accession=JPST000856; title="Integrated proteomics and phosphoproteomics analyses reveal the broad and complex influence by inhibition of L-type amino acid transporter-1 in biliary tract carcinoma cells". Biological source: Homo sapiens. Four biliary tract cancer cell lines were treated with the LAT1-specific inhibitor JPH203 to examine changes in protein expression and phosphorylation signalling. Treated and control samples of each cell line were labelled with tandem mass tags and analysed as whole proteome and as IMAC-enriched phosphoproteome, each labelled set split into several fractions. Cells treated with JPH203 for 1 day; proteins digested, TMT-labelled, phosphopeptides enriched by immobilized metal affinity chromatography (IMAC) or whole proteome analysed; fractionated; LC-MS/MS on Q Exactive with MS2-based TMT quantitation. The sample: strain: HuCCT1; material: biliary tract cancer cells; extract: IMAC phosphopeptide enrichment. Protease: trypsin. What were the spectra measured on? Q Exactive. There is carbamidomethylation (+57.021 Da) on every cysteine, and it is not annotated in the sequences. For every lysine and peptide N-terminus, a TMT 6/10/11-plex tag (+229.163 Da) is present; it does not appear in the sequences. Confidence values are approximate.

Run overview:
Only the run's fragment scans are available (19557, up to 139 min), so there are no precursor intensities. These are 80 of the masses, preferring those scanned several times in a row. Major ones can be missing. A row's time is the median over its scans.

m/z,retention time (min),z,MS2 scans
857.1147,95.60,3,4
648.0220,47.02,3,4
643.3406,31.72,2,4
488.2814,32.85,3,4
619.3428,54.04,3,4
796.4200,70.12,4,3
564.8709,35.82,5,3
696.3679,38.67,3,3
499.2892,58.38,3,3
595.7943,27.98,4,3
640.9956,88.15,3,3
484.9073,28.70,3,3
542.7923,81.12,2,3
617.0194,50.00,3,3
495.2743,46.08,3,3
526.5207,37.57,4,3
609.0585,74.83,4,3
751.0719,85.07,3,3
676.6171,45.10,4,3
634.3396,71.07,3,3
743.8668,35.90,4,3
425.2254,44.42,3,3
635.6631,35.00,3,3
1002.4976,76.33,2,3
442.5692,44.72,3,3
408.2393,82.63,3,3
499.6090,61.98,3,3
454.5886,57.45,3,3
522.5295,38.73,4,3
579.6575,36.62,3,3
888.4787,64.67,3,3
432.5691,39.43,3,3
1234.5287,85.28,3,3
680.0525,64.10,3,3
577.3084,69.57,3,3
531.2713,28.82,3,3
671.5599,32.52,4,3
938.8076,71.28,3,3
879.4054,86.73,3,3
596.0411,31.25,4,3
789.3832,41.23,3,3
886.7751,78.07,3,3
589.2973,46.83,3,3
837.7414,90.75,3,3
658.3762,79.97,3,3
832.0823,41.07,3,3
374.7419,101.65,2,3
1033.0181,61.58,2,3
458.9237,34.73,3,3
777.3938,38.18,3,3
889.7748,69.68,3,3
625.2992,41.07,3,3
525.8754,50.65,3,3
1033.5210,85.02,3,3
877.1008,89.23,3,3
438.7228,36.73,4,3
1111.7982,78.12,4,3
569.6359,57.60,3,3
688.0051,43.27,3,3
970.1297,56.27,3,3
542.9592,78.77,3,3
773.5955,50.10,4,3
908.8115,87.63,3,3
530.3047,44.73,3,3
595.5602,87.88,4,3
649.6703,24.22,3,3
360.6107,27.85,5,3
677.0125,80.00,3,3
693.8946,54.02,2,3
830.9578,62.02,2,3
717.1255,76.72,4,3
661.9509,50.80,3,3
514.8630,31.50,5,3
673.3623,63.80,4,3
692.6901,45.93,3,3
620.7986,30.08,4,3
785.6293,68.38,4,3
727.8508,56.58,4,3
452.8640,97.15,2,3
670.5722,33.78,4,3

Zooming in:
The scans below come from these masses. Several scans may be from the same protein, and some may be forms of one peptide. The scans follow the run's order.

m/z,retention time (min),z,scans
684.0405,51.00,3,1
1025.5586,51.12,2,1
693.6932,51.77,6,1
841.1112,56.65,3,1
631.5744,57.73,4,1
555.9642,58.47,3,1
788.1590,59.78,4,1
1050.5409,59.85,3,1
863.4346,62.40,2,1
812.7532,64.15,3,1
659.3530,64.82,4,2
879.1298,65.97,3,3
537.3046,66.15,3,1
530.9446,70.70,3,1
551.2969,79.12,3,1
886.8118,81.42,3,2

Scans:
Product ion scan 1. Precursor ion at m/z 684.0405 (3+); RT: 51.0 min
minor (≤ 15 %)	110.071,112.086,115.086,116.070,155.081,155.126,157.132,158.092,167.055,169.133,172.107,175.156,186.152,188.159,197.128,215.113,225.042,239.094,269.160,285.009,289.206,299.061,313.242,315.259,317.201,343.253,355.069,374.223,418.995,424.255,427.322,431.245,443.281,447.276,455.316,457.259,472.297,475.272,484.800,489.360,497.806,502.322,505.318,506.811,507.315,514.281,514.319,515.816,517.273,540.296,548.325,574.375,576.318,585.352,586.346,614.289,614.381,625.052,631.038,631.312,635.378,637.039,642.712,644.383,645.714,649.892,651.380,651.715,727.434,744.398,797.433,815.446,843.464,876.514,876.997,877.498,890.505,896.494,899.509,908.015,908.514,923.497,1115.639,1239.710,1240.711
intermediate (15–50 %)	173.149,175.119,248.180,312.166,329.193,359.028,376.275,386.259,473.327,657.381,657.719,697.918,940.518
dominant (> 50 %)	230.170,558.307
Peptide matches:
  SGTT(ph)PKPVINSTPGR | confident
From: Cell division cycle 5-like protein (CDC5L, Q99459)
Matched peaks: imm R-NH3 (112.086); y1-NH3 (158.092); y1 (175.119); y2-NH3 (215.113); cleaved tag (230.170); a1 (289.206); y3-NH3 (312.166); b1 (317.201); y3 (329.193); b2 (374.223); internal PVIN (424.255); a3 (447.276); b3-H2O (457.259); b3 (475.272); b6-H3PO4++ (506.811); b6-H3PO4++ isotope (507.315); y5 (517.273); b4-H3PO4 (558.307); y6-NH3 (614.289); y6 (631.312); precursor-H3PO4+++ (651.380); precursor-H3PO4+++ isotope (651.715); y11++ (697.918); y7 (744.398); y8 (843.464); y9-NH3 (923.497); y9 (940.518)

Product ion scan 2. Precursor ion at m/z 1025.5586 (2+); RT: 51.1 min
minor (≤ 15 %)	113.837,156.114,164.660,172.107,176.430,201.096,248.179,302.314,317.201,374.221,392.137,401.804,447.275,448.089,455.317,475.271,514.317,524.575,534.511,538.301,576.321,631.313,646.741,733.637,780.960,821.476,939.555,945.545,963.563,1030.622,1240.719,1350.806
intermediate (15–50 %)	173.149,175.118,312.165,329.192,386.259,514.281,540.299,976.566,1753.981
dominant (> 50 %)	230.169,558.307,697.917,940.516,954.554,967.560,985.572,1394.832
Same neutral mass as scan 1, at another charge and at about the same time. Recurring here: scan 1's b1, b2, b3, y1, y3, y6, y9 and y11++.
Peptide matches:
  SGTT(ph)PKPVINSTPGR | confident
From: Cell division cycle 5-like protein (CDC5L, Q99459)
Matched peaks: y1 (175.118); cleaved tag (230.169); y3-NH3 (312.165); b1 (317.201); y3 (329.192); b2 (374.221); a3 (447.275); internal PK (455.317); b3 (475.271); b4-H3PO4 (558.307); y6 (631.313); y11++ (697.917); y9 (940.516); precursor-H3PO4++ (976.566); y11 (1394.832)

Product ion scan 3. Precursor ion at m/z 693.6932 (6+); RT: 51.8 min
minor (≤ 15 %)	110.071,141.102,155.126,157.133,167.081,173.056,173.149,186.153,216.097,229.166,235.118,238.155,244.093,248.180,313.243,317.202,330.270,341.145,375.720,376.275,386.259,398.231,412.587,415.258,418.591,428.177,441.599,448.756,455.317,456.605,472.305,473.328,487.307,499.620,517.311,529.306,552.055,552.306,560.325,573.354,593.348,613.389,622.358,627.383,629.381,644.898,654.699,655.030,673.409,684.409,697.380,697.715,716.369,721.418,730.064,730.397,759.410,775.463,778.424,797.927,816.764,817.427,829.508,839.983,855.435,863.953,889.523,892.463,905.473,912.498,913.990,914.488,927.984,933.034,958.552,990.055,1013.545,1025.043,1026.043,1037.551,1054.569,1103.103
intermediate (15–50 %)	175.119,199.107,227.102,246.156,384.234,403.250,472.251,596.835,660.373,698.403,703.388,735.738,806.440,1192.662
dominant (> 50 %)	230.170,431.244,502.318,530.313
Peptide matches:
  SNVVS(ph)PTKNEDN(deam)GAPENSVEKPHEKPEAR | fairly confident
From: La-related protein 4 (LARP4, Q71RC2)
Matched peaks: imm H (110.071); internal N(deam)G (173.056); y1 (175.119); internal PT (199.107); internal NE-CO (216.097); internal PE (227.102); cleaved tag (230.170); internal PH (235.118); internal NE (244.093); y2 (246.156); b1 (317.202); internal PEN (341.145); a2 (403.250); y5++ (415.258); internal PENS (428.177); b2 (431.244); internal KP (455.317); y4 (472.251); internal KN (472.305); internal EK (487.307); a3 (502.318); y9+++ (517.311); b3 (530.313); y10+++ (560.325); internal TKN (573.354); y11+++ (593.348); y8++ (596.835); y12+++ (622.358); b8-H3PO4++ (627.383); b4 (629.381); y13+++ (660.373); internal SVEK (673.409); b9-H3PO4++ (684.409); b5-H3PO4 (698.403); y14+++ (703.388); internal EKPH (721.418); y15+++ (735.738); y16+++ (759.410); y9++ (775.463); y17+++ (778.424); b11-H3PO4++ (806.440); y18+++ (816.764); y5 (829.508); y10++ (839.983); b11++ (855.435); b12-H3PO4++ (863.953); y11++ (889.523); b13-H3PO4++ (892.463); b14-H3PO4++ (927.984); y12++ (933.034); y6 (958.552); y13++ (990.055); y14++ (1054.569); y15++ (1103.103); y8 (1192.662)

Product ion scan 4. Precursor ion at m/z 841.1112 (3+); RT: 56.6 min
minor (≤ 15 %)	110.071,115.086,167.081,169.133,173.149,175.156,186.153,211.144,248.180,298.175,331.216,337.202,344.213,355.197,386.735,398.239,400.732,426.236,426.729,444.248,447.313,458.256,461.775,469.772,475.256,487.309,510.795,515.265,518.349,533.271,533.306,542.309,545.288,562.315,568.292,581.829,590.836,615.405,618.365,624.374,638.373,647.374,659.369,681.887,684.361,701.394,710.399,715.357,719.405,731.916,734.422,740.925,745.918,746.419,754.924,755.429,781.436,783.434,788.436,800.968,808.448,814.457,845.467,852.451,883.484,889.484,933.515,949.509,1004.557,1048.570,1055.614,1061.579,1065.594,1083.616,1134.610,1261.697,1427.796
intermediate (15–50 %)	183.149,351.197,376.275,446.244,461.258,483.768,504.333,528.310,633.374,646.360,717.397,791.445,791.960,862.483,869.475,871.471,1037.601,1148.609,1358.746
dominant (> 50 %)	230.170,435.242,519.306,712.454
Peptide matches:
  NNSRVS(ph)PVPLSGAAAGTEQK | confident
From: Zinc finger protein 462 (ZNF462, Q96JM2)
Matched peaks: internal PL-CO (183.149); internal PL (211.144); cleaved tag (230.170); internal PLS (298.175); b1 (344.213); b4++ (351.197); internal PLSG (355.197); y1 (376.275); b5++ (400.732); internal PLSGA (426.236); b6-H3PO4++ (435.242); b2 (458.256); b7-H3PO4++ (483.768); y2-NH3 (487.309); y2 (504.333); b8-H3PO4++ (533.306); b3 (545.288); b9-H3PO4++ (581.829); y3 (633.374); b10-H3PO4++ (638.373); b11-H3PO4++ (681.887); b4-NH3 (684.361); b4 (701.394); b12-H3PO4++ (710.399); y4-NH3 (717.397); y4 (734.422); b13-H3PO4++ (745.918); b13-H3PO4++ isotope (746.419); b14-H3PO4++ (781.436); b5-NH3 (783.434); y5 (791.445); precursor-H3PO4+++ (808.448); y6 (862.483); b6-H3PO4 (869.475); y7 (933.515); y8 (1004.557); y9 (1061.579); b8-H3PO4 (1065.594); y10 (1148.609); y11 (1261.697); y12 (1358.746)

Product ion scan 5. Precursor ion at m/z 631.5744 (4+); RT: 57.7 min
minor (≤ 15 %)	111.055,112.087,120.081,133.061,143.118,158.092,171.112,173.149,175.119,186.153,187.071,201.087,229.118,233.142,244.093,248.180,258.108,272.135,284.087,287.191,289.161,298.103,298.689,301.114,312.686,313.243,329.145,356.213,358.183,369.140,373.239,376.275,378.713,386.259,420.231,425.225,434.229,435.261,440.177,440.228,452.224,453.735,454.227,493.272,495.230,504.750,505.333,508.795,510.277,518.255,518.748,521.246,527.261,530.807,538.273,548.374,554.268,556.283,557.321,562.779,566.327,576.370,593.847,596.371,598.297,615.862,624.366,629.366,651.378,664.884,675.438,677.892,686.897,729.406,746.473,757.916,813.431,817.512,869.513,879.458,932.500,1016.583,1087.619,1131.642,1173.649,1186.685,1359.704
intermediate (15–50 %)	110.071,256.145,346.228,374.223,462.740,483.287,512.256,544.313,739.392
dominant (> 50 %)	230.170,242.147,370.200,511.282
Peptide matches:
  GSHLDQGEAAVAFKPTS(ph)NR | fairly confident
  GSHLDQGEAAVAFKPT(ph)SNR | doubtful
Positional isomers that this scan does not fully resolve.
From: Epidermal growth factor receptor kinase substrate 8 (EPS8, Q12929)
Matched peaks for the first candidate: imm H (110.071); imm R-NH3 (112.087); imm F (120.081); internal AV-CO (143.118); y1-NH3 (158.092); internal AV (171.112); y1 (175.119); internal GE (187.071); internal EA (201.087); internal LD (229.118); cleaved tag (230.170); internal AAV (242.147); internal DQ (244.093); b3++ (256.145); internal GEA (258.108); y2-NH3 (272.135); b1 (287.191); y2 (289.161); internal DQG (301.114); b4++ (312.686); internal GEAA (329.145); a2 (346.228); b2-H2O (356.213); y3-H3PO4 (358.183); b5++ (370.200); b2 (374.223); b6-H2O++ (425.225); b6++ (434.229); b7-H2O++ (453.735); b7-NH3++ (454.227); b7++ (462.740); a3 (483.287); b3-H2O (493.272); internal FK (505.333); b3 (511.282); b8-H2O++ (518.255); b8-NH3++ (518.748); b8++ (527.261); y7-H3PO4++ (530.807); y17++++ (538.273); b9-NH3++ (554.268); y5-H3PO4 (556.283); b9++ (562.779); y8-H3PO4++ (566.327); internal AFK (576.370); a4 (596.371); b10++ (598.297); y9-H3PO4++ (615.862); b4 (624.366); y10-H3PO4++ (651.378); internal VAFK (675.438); y11-H3PO4++ (686.897); b5 (739.392); y8-H3PO4 (1131.642)

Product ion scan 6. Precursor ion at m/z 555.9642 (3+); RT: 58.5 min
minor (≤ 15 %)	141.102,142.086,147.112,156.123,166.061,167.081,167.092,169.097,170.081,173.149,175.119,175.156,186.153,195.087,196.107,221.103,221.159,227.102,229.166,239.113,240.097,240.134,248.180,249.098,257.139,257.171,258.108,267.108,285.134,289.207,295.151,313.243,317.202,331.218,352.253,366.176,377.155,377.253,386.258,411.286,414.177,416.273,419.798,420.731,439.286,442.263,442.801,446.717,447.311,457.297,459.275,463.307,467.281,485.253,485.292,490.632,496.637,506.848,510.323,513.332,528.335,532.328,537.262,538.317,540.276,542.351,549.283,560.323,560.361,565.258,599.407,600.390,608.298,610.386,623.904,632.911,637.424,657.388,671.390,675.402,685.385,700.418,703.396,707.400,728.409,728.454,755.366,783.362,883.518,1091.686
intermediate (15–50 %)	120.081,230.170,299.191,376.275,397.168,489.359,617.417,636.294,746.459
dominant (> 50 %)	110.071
Peptide matches:
  S(ph)PAAFHEQIK | confident
From: Myocardin-related transcription factor B (MRTFB, Q9ULH7)
Matched peaks: imm H (110.071); imm F (120.081); internal PA-CO (141.102); internal PA (169.097); cleaved tag (230.170); internal HE-CO (239.113); internal EQ-H2O (240.097); internal PAA (240.134); internal HE-H2O (249.098); internal FH-CO (257.139); internal EQ (258.108); internal HE (267.108); internal FH (285.134); y1 (376.275); b1 (397.168); internal FHE (414.177); y5++ (442.263); b3-H3PO4 (467.281); y2 (489.359); a3 (537.262); b4-H3PO4 (538.317); b8-H3PO4++ (540.276); b3 (565.258); y3-H2O (599.407); y3-NH3 (600.390); a4 (608.298); y3 (617.417); b4 (636.294); b5-H3PO4 (685.385); y4-H2O (728.454); y4 (746.459); a5 (755.366); b5 (783.362); y5 (883.518)

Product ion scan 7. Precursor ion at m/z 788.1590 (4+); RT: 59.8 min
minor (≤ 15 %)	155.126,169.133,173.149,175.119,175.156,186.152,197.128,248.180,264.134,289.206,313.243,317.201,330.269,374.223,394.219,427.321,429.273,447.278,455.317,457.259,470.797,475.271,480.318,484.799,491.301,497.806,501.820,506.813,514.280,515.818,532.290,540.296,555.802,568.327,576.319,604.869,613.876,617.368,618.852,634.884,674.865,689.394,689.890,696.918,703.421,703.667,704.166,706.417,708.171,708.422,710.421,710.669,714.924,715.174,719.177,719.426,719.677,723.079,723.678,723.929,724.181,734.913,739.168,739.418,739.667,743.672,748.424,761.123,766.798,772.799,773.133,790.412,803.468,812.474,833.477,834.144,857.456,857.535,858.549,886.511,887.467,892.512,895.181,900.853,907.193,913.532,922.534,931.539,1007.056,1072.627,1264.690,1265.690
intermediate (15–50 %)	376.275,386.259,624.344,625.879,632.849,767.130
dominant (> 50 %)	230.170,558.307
Peptide matches:
  SGTT(ph)PKPVINST(ph)PGRT(ph)PLRDK | tentative
  SGTTPKPVINS(ph)T(ph)PGRT(ph)PLRDK | doubtful
  SGTT(ph)PKPVINS(ph)TPGRT(ph)PLRDK | doubtful
Positional isomers that this scan does not fully resolve.
From: Cell division cycle 5-like protein (CDC5L, Q99459)
Matched peaks for the first candidate: cleaved tag (230.170); a1 (289.206); b1 (317.201); b2 (374.223); y1 (376.275); y5++ (429.273); a3 (447.278); b3-H2O (457.259); y6-H3PO4++ (470.797); b3 (475.271); y2 (491.301); b6-H3PO4++ (506.813); b6++ (555.802); b4-H3PO4 (558.307); b8-H3PO4++ (604.869); y9-H3PO4++ (625.879); y9++ (674.865); y5 (857.535)

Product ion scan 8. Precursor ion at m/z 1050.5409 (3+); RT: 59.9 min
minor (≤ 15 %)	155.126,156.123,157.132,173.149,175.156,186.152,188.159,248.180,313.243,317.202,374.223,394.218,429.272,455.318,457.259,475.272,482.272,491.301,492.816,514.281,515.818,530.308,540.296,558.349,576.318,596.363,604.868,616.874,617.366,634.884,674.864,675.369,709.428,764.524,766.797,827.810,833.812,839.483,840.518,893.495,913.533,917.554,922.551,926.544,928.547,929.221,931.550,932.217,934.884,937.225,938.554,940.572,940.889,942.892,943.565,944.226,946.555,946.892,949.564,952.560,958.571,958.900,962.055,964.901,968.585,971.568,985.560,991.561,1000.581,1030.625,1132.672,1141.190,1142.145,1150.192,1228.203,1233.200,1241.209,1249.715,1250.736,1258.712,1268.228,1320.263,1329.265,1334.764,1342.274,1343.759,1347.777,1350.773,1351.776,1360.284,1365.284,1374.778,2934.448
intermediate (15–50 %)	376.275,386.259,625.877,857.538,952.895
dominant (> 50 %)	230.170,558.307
Against scan 2, this peptide measures about 1099.50 Da heavier. Shared peaks include scan 2's b1, b2 and b3.
Peptide matches:
  SGTTPKPVINS(ph)T(ph)PGRT(ph)PLRDK | leaning
From: Cell division cycle 5-like protein (CDC5L, Q99459), if the peptide is right
Matched peaks: cleaved tag (230.170); b1 (317.202); b2 (374.223); y1 (376.275); y5++ (429.272); b3-H2O (457.259); b3 (475.272); internal PLRD (482.272); y2 (491.301); b6++ (515.818); b4-H2O (558.307); b4 (576.318); b8-H2O++ (604.868); y9-H3PO4++ (625.877); y9++ (674.864); internal PKPVI (764.524); y5-NH3 (840.518); y5 (857.538); y6-H3PO4 (940.572); b6 (1030.625)

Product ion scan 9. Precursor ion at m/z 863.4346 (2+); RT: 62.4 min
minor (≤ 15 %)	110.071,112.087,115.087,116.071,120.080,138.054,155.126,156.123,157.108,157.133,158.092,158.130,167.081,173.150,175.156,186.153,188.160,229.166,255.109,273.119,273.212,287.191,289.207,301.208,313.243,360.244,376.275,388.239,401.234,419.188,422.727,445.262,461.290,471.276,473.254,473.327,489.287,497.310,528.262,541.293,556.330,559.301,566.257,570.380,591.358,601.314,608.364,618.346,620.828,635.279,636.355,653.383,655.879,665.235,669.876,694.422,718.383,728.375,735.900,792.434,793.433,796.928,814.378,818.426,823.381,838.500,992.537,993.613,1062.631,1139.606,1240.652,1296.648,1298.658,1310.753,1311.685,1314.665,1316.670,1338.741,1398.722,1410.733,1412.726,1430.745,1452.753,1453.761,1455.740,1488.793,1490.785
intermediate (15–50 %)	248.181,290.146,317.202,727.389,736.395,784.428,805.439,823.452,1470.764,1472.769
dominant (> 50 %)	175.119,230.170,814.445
Peptide matches:
  SATFKS(ph)FEDR | confident
From: Tumor protein D54 (TPD52L2, O43399)
Matched peaks: imm R-NH3 (112.087); imm F (120.080); y1-H2O (157.108); y1-NH3 (158.092); y1 (175.119); cleaved tag (230.170); y2-NH3 (273.119); a1 (289.207); y2 (290.146); b1 (317.202); a2 (360.244); b2 (388.239); y3 (419.188); a3 (461.290); b3-H2O (471.276); b3 (489.287); b5++ (497.310); y4 (566.257); a4 (608.364); b4-H2O (618.346); y8-H3PO4++ (620.828); y5-H3PO4 (635.279); b4 (636.355); b8-H3PO4++ (669.876); b9-H3PO4++ (727.389); precursor-H3PO4++ (814.445); y6-H3PO4 (992.537); b5 (993.613); b6-H3PO4 (1062.631); y7-H3PO4 (1139.606); y8-H3PO4 (1240.652); y9-H3PO4 (1311.685); b8-H3PO4 (1338.741); b9-H3PO4 (1453.761)

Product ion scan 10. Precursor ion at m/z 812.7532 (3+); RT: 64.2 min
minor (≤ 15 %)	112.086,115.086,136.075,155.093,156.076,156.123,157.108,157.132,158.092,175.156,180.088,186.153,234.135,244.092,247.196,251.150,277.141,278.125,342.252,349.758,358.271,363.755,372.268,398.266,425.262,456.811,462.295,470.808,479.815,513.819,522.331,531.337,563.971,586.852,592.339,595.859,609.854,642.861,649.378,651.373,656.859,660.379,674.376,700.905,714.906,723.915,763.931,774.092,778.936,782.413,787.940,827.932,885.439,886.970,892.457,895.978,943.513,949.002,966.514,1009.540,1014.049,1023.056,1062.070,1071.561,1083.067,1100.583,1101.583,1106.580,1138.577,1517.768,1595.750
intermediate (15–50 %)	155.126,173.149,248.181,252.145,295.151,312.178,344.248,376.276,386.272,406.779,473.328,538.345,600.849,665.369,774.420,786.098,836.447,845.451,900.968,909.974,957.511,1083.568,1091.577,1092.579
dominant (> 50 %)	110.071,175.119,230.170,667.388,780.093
Peptide matches:
  RKS(ph)QMEEVQDELIHR | confident
From: Epidermal growth factor receptor kinase substrate 8 (EPS8, Q12929)
Matched peaks: imm H (110.071); imm R-NH3 (112.086); y1-H2O (157.108); y1-NH3 (158.092); y1 (175.119); cleaved tag (230.170); internal QD (244.092); internal IH (251.150); y2-NH3 (295.151); y2 (312.178); b2-NH3++ (363.755); b2++ (372.268); b1 (386.272); b3-H3PO4++ (406.779); y3 (425.262); b4-H3PO4++ (470.808); y4 (538.345); b6-H3PO4++ (600.849); y5-H2O (649.378); b7-H3PO4++ (665.369); y5 (667.388); b8-H3PO4++ (714.906); b9-H3PO4++ (778.936); precursor-H3PO4+++ (780.093); y6 (782.413); b10-H3PO4++ (836.447); b10++ (885.439); y7-H2O (892.457); b11-H3PO4++ (900.968); b12-H3PO4++ (957.511); y8 (1009.540); b13-H3PO4++ (1014.049); y9 (1138.577); y13-H3PO4 (1595.750)

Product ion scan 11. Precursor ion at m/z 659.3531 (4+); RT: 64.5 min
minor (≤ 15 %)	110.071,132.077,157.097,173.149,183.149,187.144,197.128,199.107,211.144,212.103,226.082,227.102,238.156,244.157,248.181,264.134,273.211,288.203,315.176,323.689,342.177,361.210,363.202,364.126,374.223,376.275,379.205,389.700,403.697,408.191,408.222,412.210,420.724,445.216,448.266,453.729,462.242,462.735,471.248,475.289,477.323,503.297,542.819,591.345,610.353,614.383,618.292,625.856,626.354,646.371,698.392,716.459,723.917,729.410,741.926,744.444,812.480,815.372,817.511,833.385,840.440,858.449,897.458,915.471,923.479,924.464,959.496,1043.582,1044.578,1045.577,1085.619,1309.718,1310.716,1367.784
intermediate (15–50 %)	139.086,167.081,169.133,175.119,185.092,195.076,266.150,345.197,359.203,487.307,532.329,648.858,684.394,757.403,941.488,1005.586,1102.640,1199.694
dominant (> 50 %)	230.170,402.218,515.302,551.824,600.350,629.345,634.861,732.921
Peptide matches:
  DGLNQTTIPVS(ph)PPSTTKPSR | confident
From: La-related protein 4 (LARP4, Q71RC2)
Matched peaks: internal PS-CO (157.097); internal PS-H2O (167.081); internal PV-CO (169.133); y1 (175.119); internal IP-CO (183.149); internal PS (185.092); internal PV (197.128); internal IP (211.144); cleaved tag (230.170); y3-NH3 (342.177); b1 (345.197); y3 (359.203); internal PVS(ph) (364.126); a2 (374.223); b2 (402.218); a3 (487.307); y7++ (503.297); b3 (515.302); y8-H2O++ (542.819); y8++ (551.824); y9-H2O++ (591.345); y9++ (600.350); b4 (629.345); precursor-H3PO4++++ (634.861); y11-H3PO4++ (684.394); y4 (716.459); a5 (729.410); y12-H3PO4++ (732.921); internal PSTTK (744.444); b5 (757.403); y5 (817.511); b6-H2O (840.440); b6 (858.449); b7-H2O (941.488); b7 (959.496); y7 (1005.586); y8-NH3 (1085.619); y8 (1102.640); y9 (1199.694); y11-H3PO4 (1367.784)

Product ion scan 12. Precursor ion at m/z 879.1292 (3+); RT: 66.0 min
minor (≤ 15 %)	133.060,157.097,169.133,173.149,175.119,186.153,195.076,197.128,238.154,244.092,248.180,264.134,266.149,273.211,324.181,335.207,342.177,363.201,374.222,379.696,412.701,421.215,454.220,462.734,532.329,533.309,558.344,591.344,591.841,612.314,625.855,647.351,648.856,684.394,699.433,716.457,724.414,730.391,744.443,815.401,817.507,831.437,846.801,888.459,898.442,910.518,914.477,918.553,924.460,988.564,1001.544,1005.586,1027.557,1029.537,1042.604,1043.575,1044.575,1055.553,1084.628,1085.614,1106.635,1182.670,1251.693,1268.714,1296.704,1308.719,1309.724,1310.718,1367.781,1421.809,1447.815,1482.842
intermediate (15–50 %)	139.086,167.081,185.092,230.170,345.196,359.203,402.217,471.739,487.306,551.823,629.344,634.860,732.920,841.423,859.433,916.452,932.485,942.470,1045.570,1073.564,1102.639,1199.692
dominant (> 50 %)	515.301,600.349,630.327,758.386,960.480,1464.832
Compared with scan 11, the neutral mass is about 0.98 Da heavier. Recurring here: scan 11's y3, y4, y5, y7, y8, y8++, y9 and y9++. Shifted by that mass: scan 11's b4 to 630.327, b5 to 758.386.
Peptide matches:
  DGLN(deam)QT(ph)TIPVSPPSTTKPSR | leaning
  DGLNQ(deam)T(ph)TIPVSPPSTTKPSR | doubtful
From: La-related protein 4 (LARP4, Q71RC2)
Matched peaks for the first candidate: internal SP-CO (157.097); internal SP-H2O (167.081); internal PV-CO (169.133); y1 (175.119); internal SP (185.092); internal PV (197.128); cleaved tag (230.170); internal N(deam)Q (244.092); y3-NH3 (342.177); b1 (345.196); y3 (359.203); a2 (374.222); b2 (402.217); a3 (487.306); b3 (515.301); y8++ (551.823); y9-H2O++ (591.344); y9-NH3++ (591.841); y9++ (600.349); b4-H2O (612.314); b4 (630.327); y10-H2O++ (634.860); y11-H2O++ (684.394); y4-NH3 (699.433); y4 (716.457); a5 (730.391); y12-H2O++ (732.920); internal PSTTK (744.443); b5 (758.386); y5 (817.507); b6-H3PO4 (841.423); y6 (918.553); b7-H3PO4 (942.470); y7-NH3 (988.564); y7 (1005.586); b8-H3PO4 (1055.553); y8-H2O (1084.628); y8-NH3 (1085.614); y8 (1102.639); y9-NH3 (1182.670); y9 (1199.692); y10-H2O (1268.714); y11-H2O (1367.781); y12-H2O (1464.832); y12 (1482.842)

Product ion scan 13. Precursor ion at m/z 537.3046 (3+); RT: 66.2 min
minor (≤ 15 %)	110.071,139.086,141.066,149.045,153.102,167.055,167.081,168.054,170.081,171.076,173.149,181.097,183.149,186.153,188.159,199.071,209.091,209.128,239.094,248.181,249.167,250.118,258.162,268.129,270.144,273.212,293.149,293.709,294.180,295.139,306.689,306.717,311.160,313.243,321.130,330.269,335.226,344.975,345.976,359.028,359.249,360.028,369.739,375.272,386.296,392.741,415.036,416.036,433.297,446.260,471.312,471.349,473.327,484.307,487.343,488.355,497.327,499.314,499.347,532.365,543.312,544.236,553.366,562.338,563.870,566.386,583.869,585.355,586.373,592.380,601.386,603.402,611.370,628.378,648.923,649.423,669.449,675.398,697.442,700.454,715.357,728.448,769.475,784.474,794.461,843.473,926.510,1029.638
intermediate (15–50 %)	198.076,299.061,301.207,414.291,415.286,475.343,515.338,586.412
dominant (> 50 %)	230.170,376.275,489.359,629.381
Peptide matches:
  ALTNVDT(ph)PLK | confident
From: Cell division cycle 5-like protein (CDC5L, Q99459)
Matched peaks: cleaved tag (230.170); a1 (273.212); y3++ (293.709); b1 (301.207); y4-H3PO4++ (335.226); y1-NH3 (359.249); y1 (376.275); a2 (386.296); y5-H3PO4++ (392.741); b2 (414.291); y2-H2O (471.349); a3 (487.343); y2 (489.359); b3-H2O (497.327); b3 (515.338); y3 (586.412); a4 (601.386); b4-H2O (611.370); b4 (629.381); y4-H3PO4 (669.449); a5 (700.454); b5 (728.448); y5-H3PO4 (784.474); b6 (843.473); b7-H3PO4 (926.510)

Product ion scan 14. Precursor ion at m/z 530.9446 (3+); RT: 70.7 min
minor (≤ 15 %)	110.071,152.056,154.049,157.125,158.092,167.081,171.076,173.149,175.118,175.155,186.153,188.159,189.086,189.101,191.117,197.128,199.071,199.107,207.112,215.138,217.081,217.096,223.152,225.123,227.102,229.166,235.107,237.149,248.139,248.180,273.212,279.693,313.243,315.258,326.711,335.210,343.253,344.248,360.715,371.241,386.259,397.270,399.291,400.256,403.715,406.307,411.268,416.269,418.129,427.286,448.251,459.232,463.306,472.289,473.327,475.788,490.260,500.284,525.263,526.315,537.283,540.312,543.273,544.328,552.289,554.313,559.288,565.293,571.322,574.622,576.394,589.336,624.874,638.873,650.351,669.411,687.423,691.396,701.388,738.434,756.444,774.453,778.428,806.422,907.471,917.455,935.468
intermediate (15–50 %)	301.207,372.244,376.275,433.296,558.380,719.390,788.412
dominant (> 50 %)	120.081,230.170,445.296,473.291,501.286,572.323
Peptide matches:
  AAEAFSELS(ph)K | confident
From: Epidermal growth factor receptor kinase substrate 8 (EPS8, Q12929)
Matched peaks: imm F (120.081); internal SE-CO (189.086); internal SE-H2O (199.071); internal FS-CO (207.112); internal SE (217.081); internal FS-H2O (217.096); y2-H3PO4++ (223.152); cleaved tag (230.170); internal FS (235.107); a1 (273.212); y3-H3PO4++ (279.693); b1 (301.207); a2 (344.248); b2 (372.244); y1 (376.275); y2-H3PO4 (445.296); a3 (473.291); b3 (501.286); precursor-NH3+++ (525.263); y2 (543.273); a4 (544.328); b4-H2O (554.313); y3-H3PO4 (558.380); b4 (572.323); y4-H3PO4 (687.423); a5 (691.396); b5 (719.390); y5-H3PO4 (774.453); a6 (778.428); b6-H2O (788.412); b6 (806.422); a7 (907.471); b7-H2O (917.455); b7 (935.468)

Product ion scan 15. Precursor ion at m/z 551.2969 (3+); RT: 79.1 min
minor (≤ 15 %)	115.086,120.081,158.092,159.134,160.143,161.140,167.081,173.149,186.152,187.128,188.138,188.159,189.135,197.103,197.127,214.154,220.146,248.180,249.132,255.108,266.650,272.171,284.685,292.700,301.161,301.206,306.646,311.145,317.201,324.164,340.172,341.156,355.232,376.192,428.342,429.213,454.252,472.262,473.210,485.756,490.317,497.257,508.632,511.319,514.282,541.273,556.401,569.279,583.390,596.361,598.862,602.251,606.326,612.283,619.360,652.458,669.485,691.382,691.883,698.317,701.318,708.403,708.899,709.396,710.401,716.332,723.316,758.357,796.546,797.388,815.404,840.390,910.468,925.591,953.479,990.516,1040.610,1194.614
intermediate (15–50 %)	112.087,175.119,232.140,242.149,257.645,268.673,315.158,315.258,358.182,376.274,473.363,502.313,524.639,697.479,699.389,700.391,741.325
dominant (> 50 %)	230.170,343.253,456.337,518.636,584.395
Peptide matches:
  LLQLVEDRGS(ph)GR | confident
From: Probable ATP-dependent RNA helicase DDX5 (DDX5, P17844)
Matched peaks: imm R-NH3 (112.087); y1-NH3 (158.092); y1 (175.119); internal LQ-CO (214.154); cleaved tag (230.170); y2 (232.140); internal LQ (242.149); y5-H3PO4++ (257.645); y3-H3PO4 (301.161); y6-H3PO4++ (315.158); a1 (315.258); b1 (343.253); internal LQL (355.232); y4-H3PO4 (358.182); a2 (428.342); y8-H3PO4++ (429.213); b2 (456.337); y9-H3PO4++ (485.756); y5-H3PO4 (514.282); precursor-H3PO4+++ (518.636); a3 (556.401); b3 (584.395); b8++ (598.862); y11-H3PO4++ (606.326); a4 (669.485); b4 (697.479); y7-H3PO4 (758.357); b5 (796.546); b6 (925.591); b7 (1040.610)

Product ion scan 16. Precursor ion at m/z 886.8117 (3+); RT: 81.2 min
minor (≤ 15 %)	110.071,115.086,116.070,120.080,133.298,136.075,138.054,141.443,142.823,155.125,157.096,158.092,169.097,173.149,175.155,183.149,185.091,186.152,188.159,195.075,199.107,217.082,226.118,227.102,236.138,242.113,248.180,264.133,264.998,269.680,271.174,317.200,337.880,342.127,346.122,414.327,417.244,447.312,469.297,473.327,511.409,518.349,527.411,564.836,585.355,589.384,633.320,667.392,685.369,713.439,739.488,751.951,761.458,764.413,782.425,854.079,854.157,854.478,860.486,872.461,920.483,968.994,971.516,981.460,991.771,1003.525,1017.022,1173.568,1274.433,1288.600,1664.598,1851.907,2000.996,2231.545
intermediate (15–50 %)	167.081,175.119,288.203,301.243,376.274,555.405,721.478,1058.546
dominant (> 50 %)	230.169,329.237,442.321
Peptide matches:
  VIIPS(ph)PPKDDSPQLSEELR | confident
From: Zinc finger protein 462 (ZNF462, Q96JM2)
Matched peaks: internal SP-CO (157.096); y1-NH3 (158.092); internal SP-H2O (167.081); y1 (175.119); internal SP (185.091); internal SE (217.082); internal PQ (226.118); cleaved tag (230.169); y2-NH3 (271.174); y2 (288.203); a1 (301.243); b1 (329.237); internal SEE (346.122); a2 (414.327); y3 (417.244); b2 (442.321); a3 (527.411); b3 (555.405); y5 (633.320); internal PPKD (667.392); internal PKDD (685.369); b5-H3PO4 (721.478); b10-H3PO4++ (751.951); internal PPKDD (782.425); precursor-H3PO4+++ (854.157); y14++ (920.483); y8 (971.516); y16-H3PO4++ (1003.525); y9 (1058.546); y10 (1173.568); y11 (1288.600)

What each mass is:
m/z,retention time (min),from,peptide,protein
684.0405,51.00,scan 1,SGTT(ph)PKPVINSTPGR,CDC5L
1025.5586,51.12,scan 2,SGTT(ph)PKPVINSTPGR,CDC5L
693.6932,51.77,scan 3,SNVVS(ph)PTKNEDN(deam)GAPENSVEKPHEKPEAR,LARP4
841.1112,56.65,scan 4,NNSRVS(ph)PVPLSGAAAGTEQK,ZNF462
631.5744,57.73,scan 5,GSHLDQGEAAVAFKPTS(ph)NR (site uncertain),EPS8
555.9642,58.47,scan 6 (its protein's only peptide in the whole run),S(ph)PAAFHEQIK,MRTFB (rests on one peptide)
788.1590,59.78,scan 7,SGTT(ph)PKPVINST(ph)PGRT(ph)PLRDK (site uncertain),CDC5L
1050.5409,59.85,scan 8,SGTTPKPVINS(ph)T(ph)PGRT(ph)PLRDK (uncertain),"CDC5L, if the peptide is right"
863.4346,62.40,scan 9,SATFKS(ph)FEDR,TPD52L2
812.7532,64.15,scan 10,RKS(ph)QMEEVQDELIHR,EPS8
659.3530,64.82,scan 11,DGLNQTTIPVS(ph)PPSTTKPSR,LARP4
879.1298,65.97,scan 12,DGLN(deam)QT(ph)TIPVSPPSTTKPSR (uncertain),LARP4
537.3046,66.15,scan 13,ALTNVDT(ph)PLK,CDC5L
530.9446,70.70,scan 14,AAEAFSELS(ph)K,EPS8
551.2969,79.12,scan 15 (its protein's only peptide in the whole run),LLQLVEDRGS(ph)GR,DDX5 (rests on one peptide)
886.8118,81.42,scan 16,VIIPS(ph)PPKDDSPQLSEELR,ZNF462

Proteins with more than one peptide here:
- Scans 1, 2, 7 and 13: 3 peptides of Cell division cycle 5-like protein (CDC5L, Q99459). These scans cover residues 371-380 and 427-447 of its 802 residues. Scan 8 may belong here too.
- Scans 3, 11 and 12: 2 peptides of La-related protein 4 (LARP4, Q71RC2). These scans cover residues 573-592 and 643-671 of its 724 residues.
- Scans 4 and 16: 2 peptides of Zinc finger protein 462 (ZNF462, Q96JM2). These scans cover residues 1743-1761 and 2167-2186 of its 2506 residues.
- Scans 5, 10 and 14: 3 peptides of Epidermal growth factor receptor kinase substrate 8 (EPS8, Q12929). These scans cover residues 290-299, 501-519 and 683-697 of its 822 residues.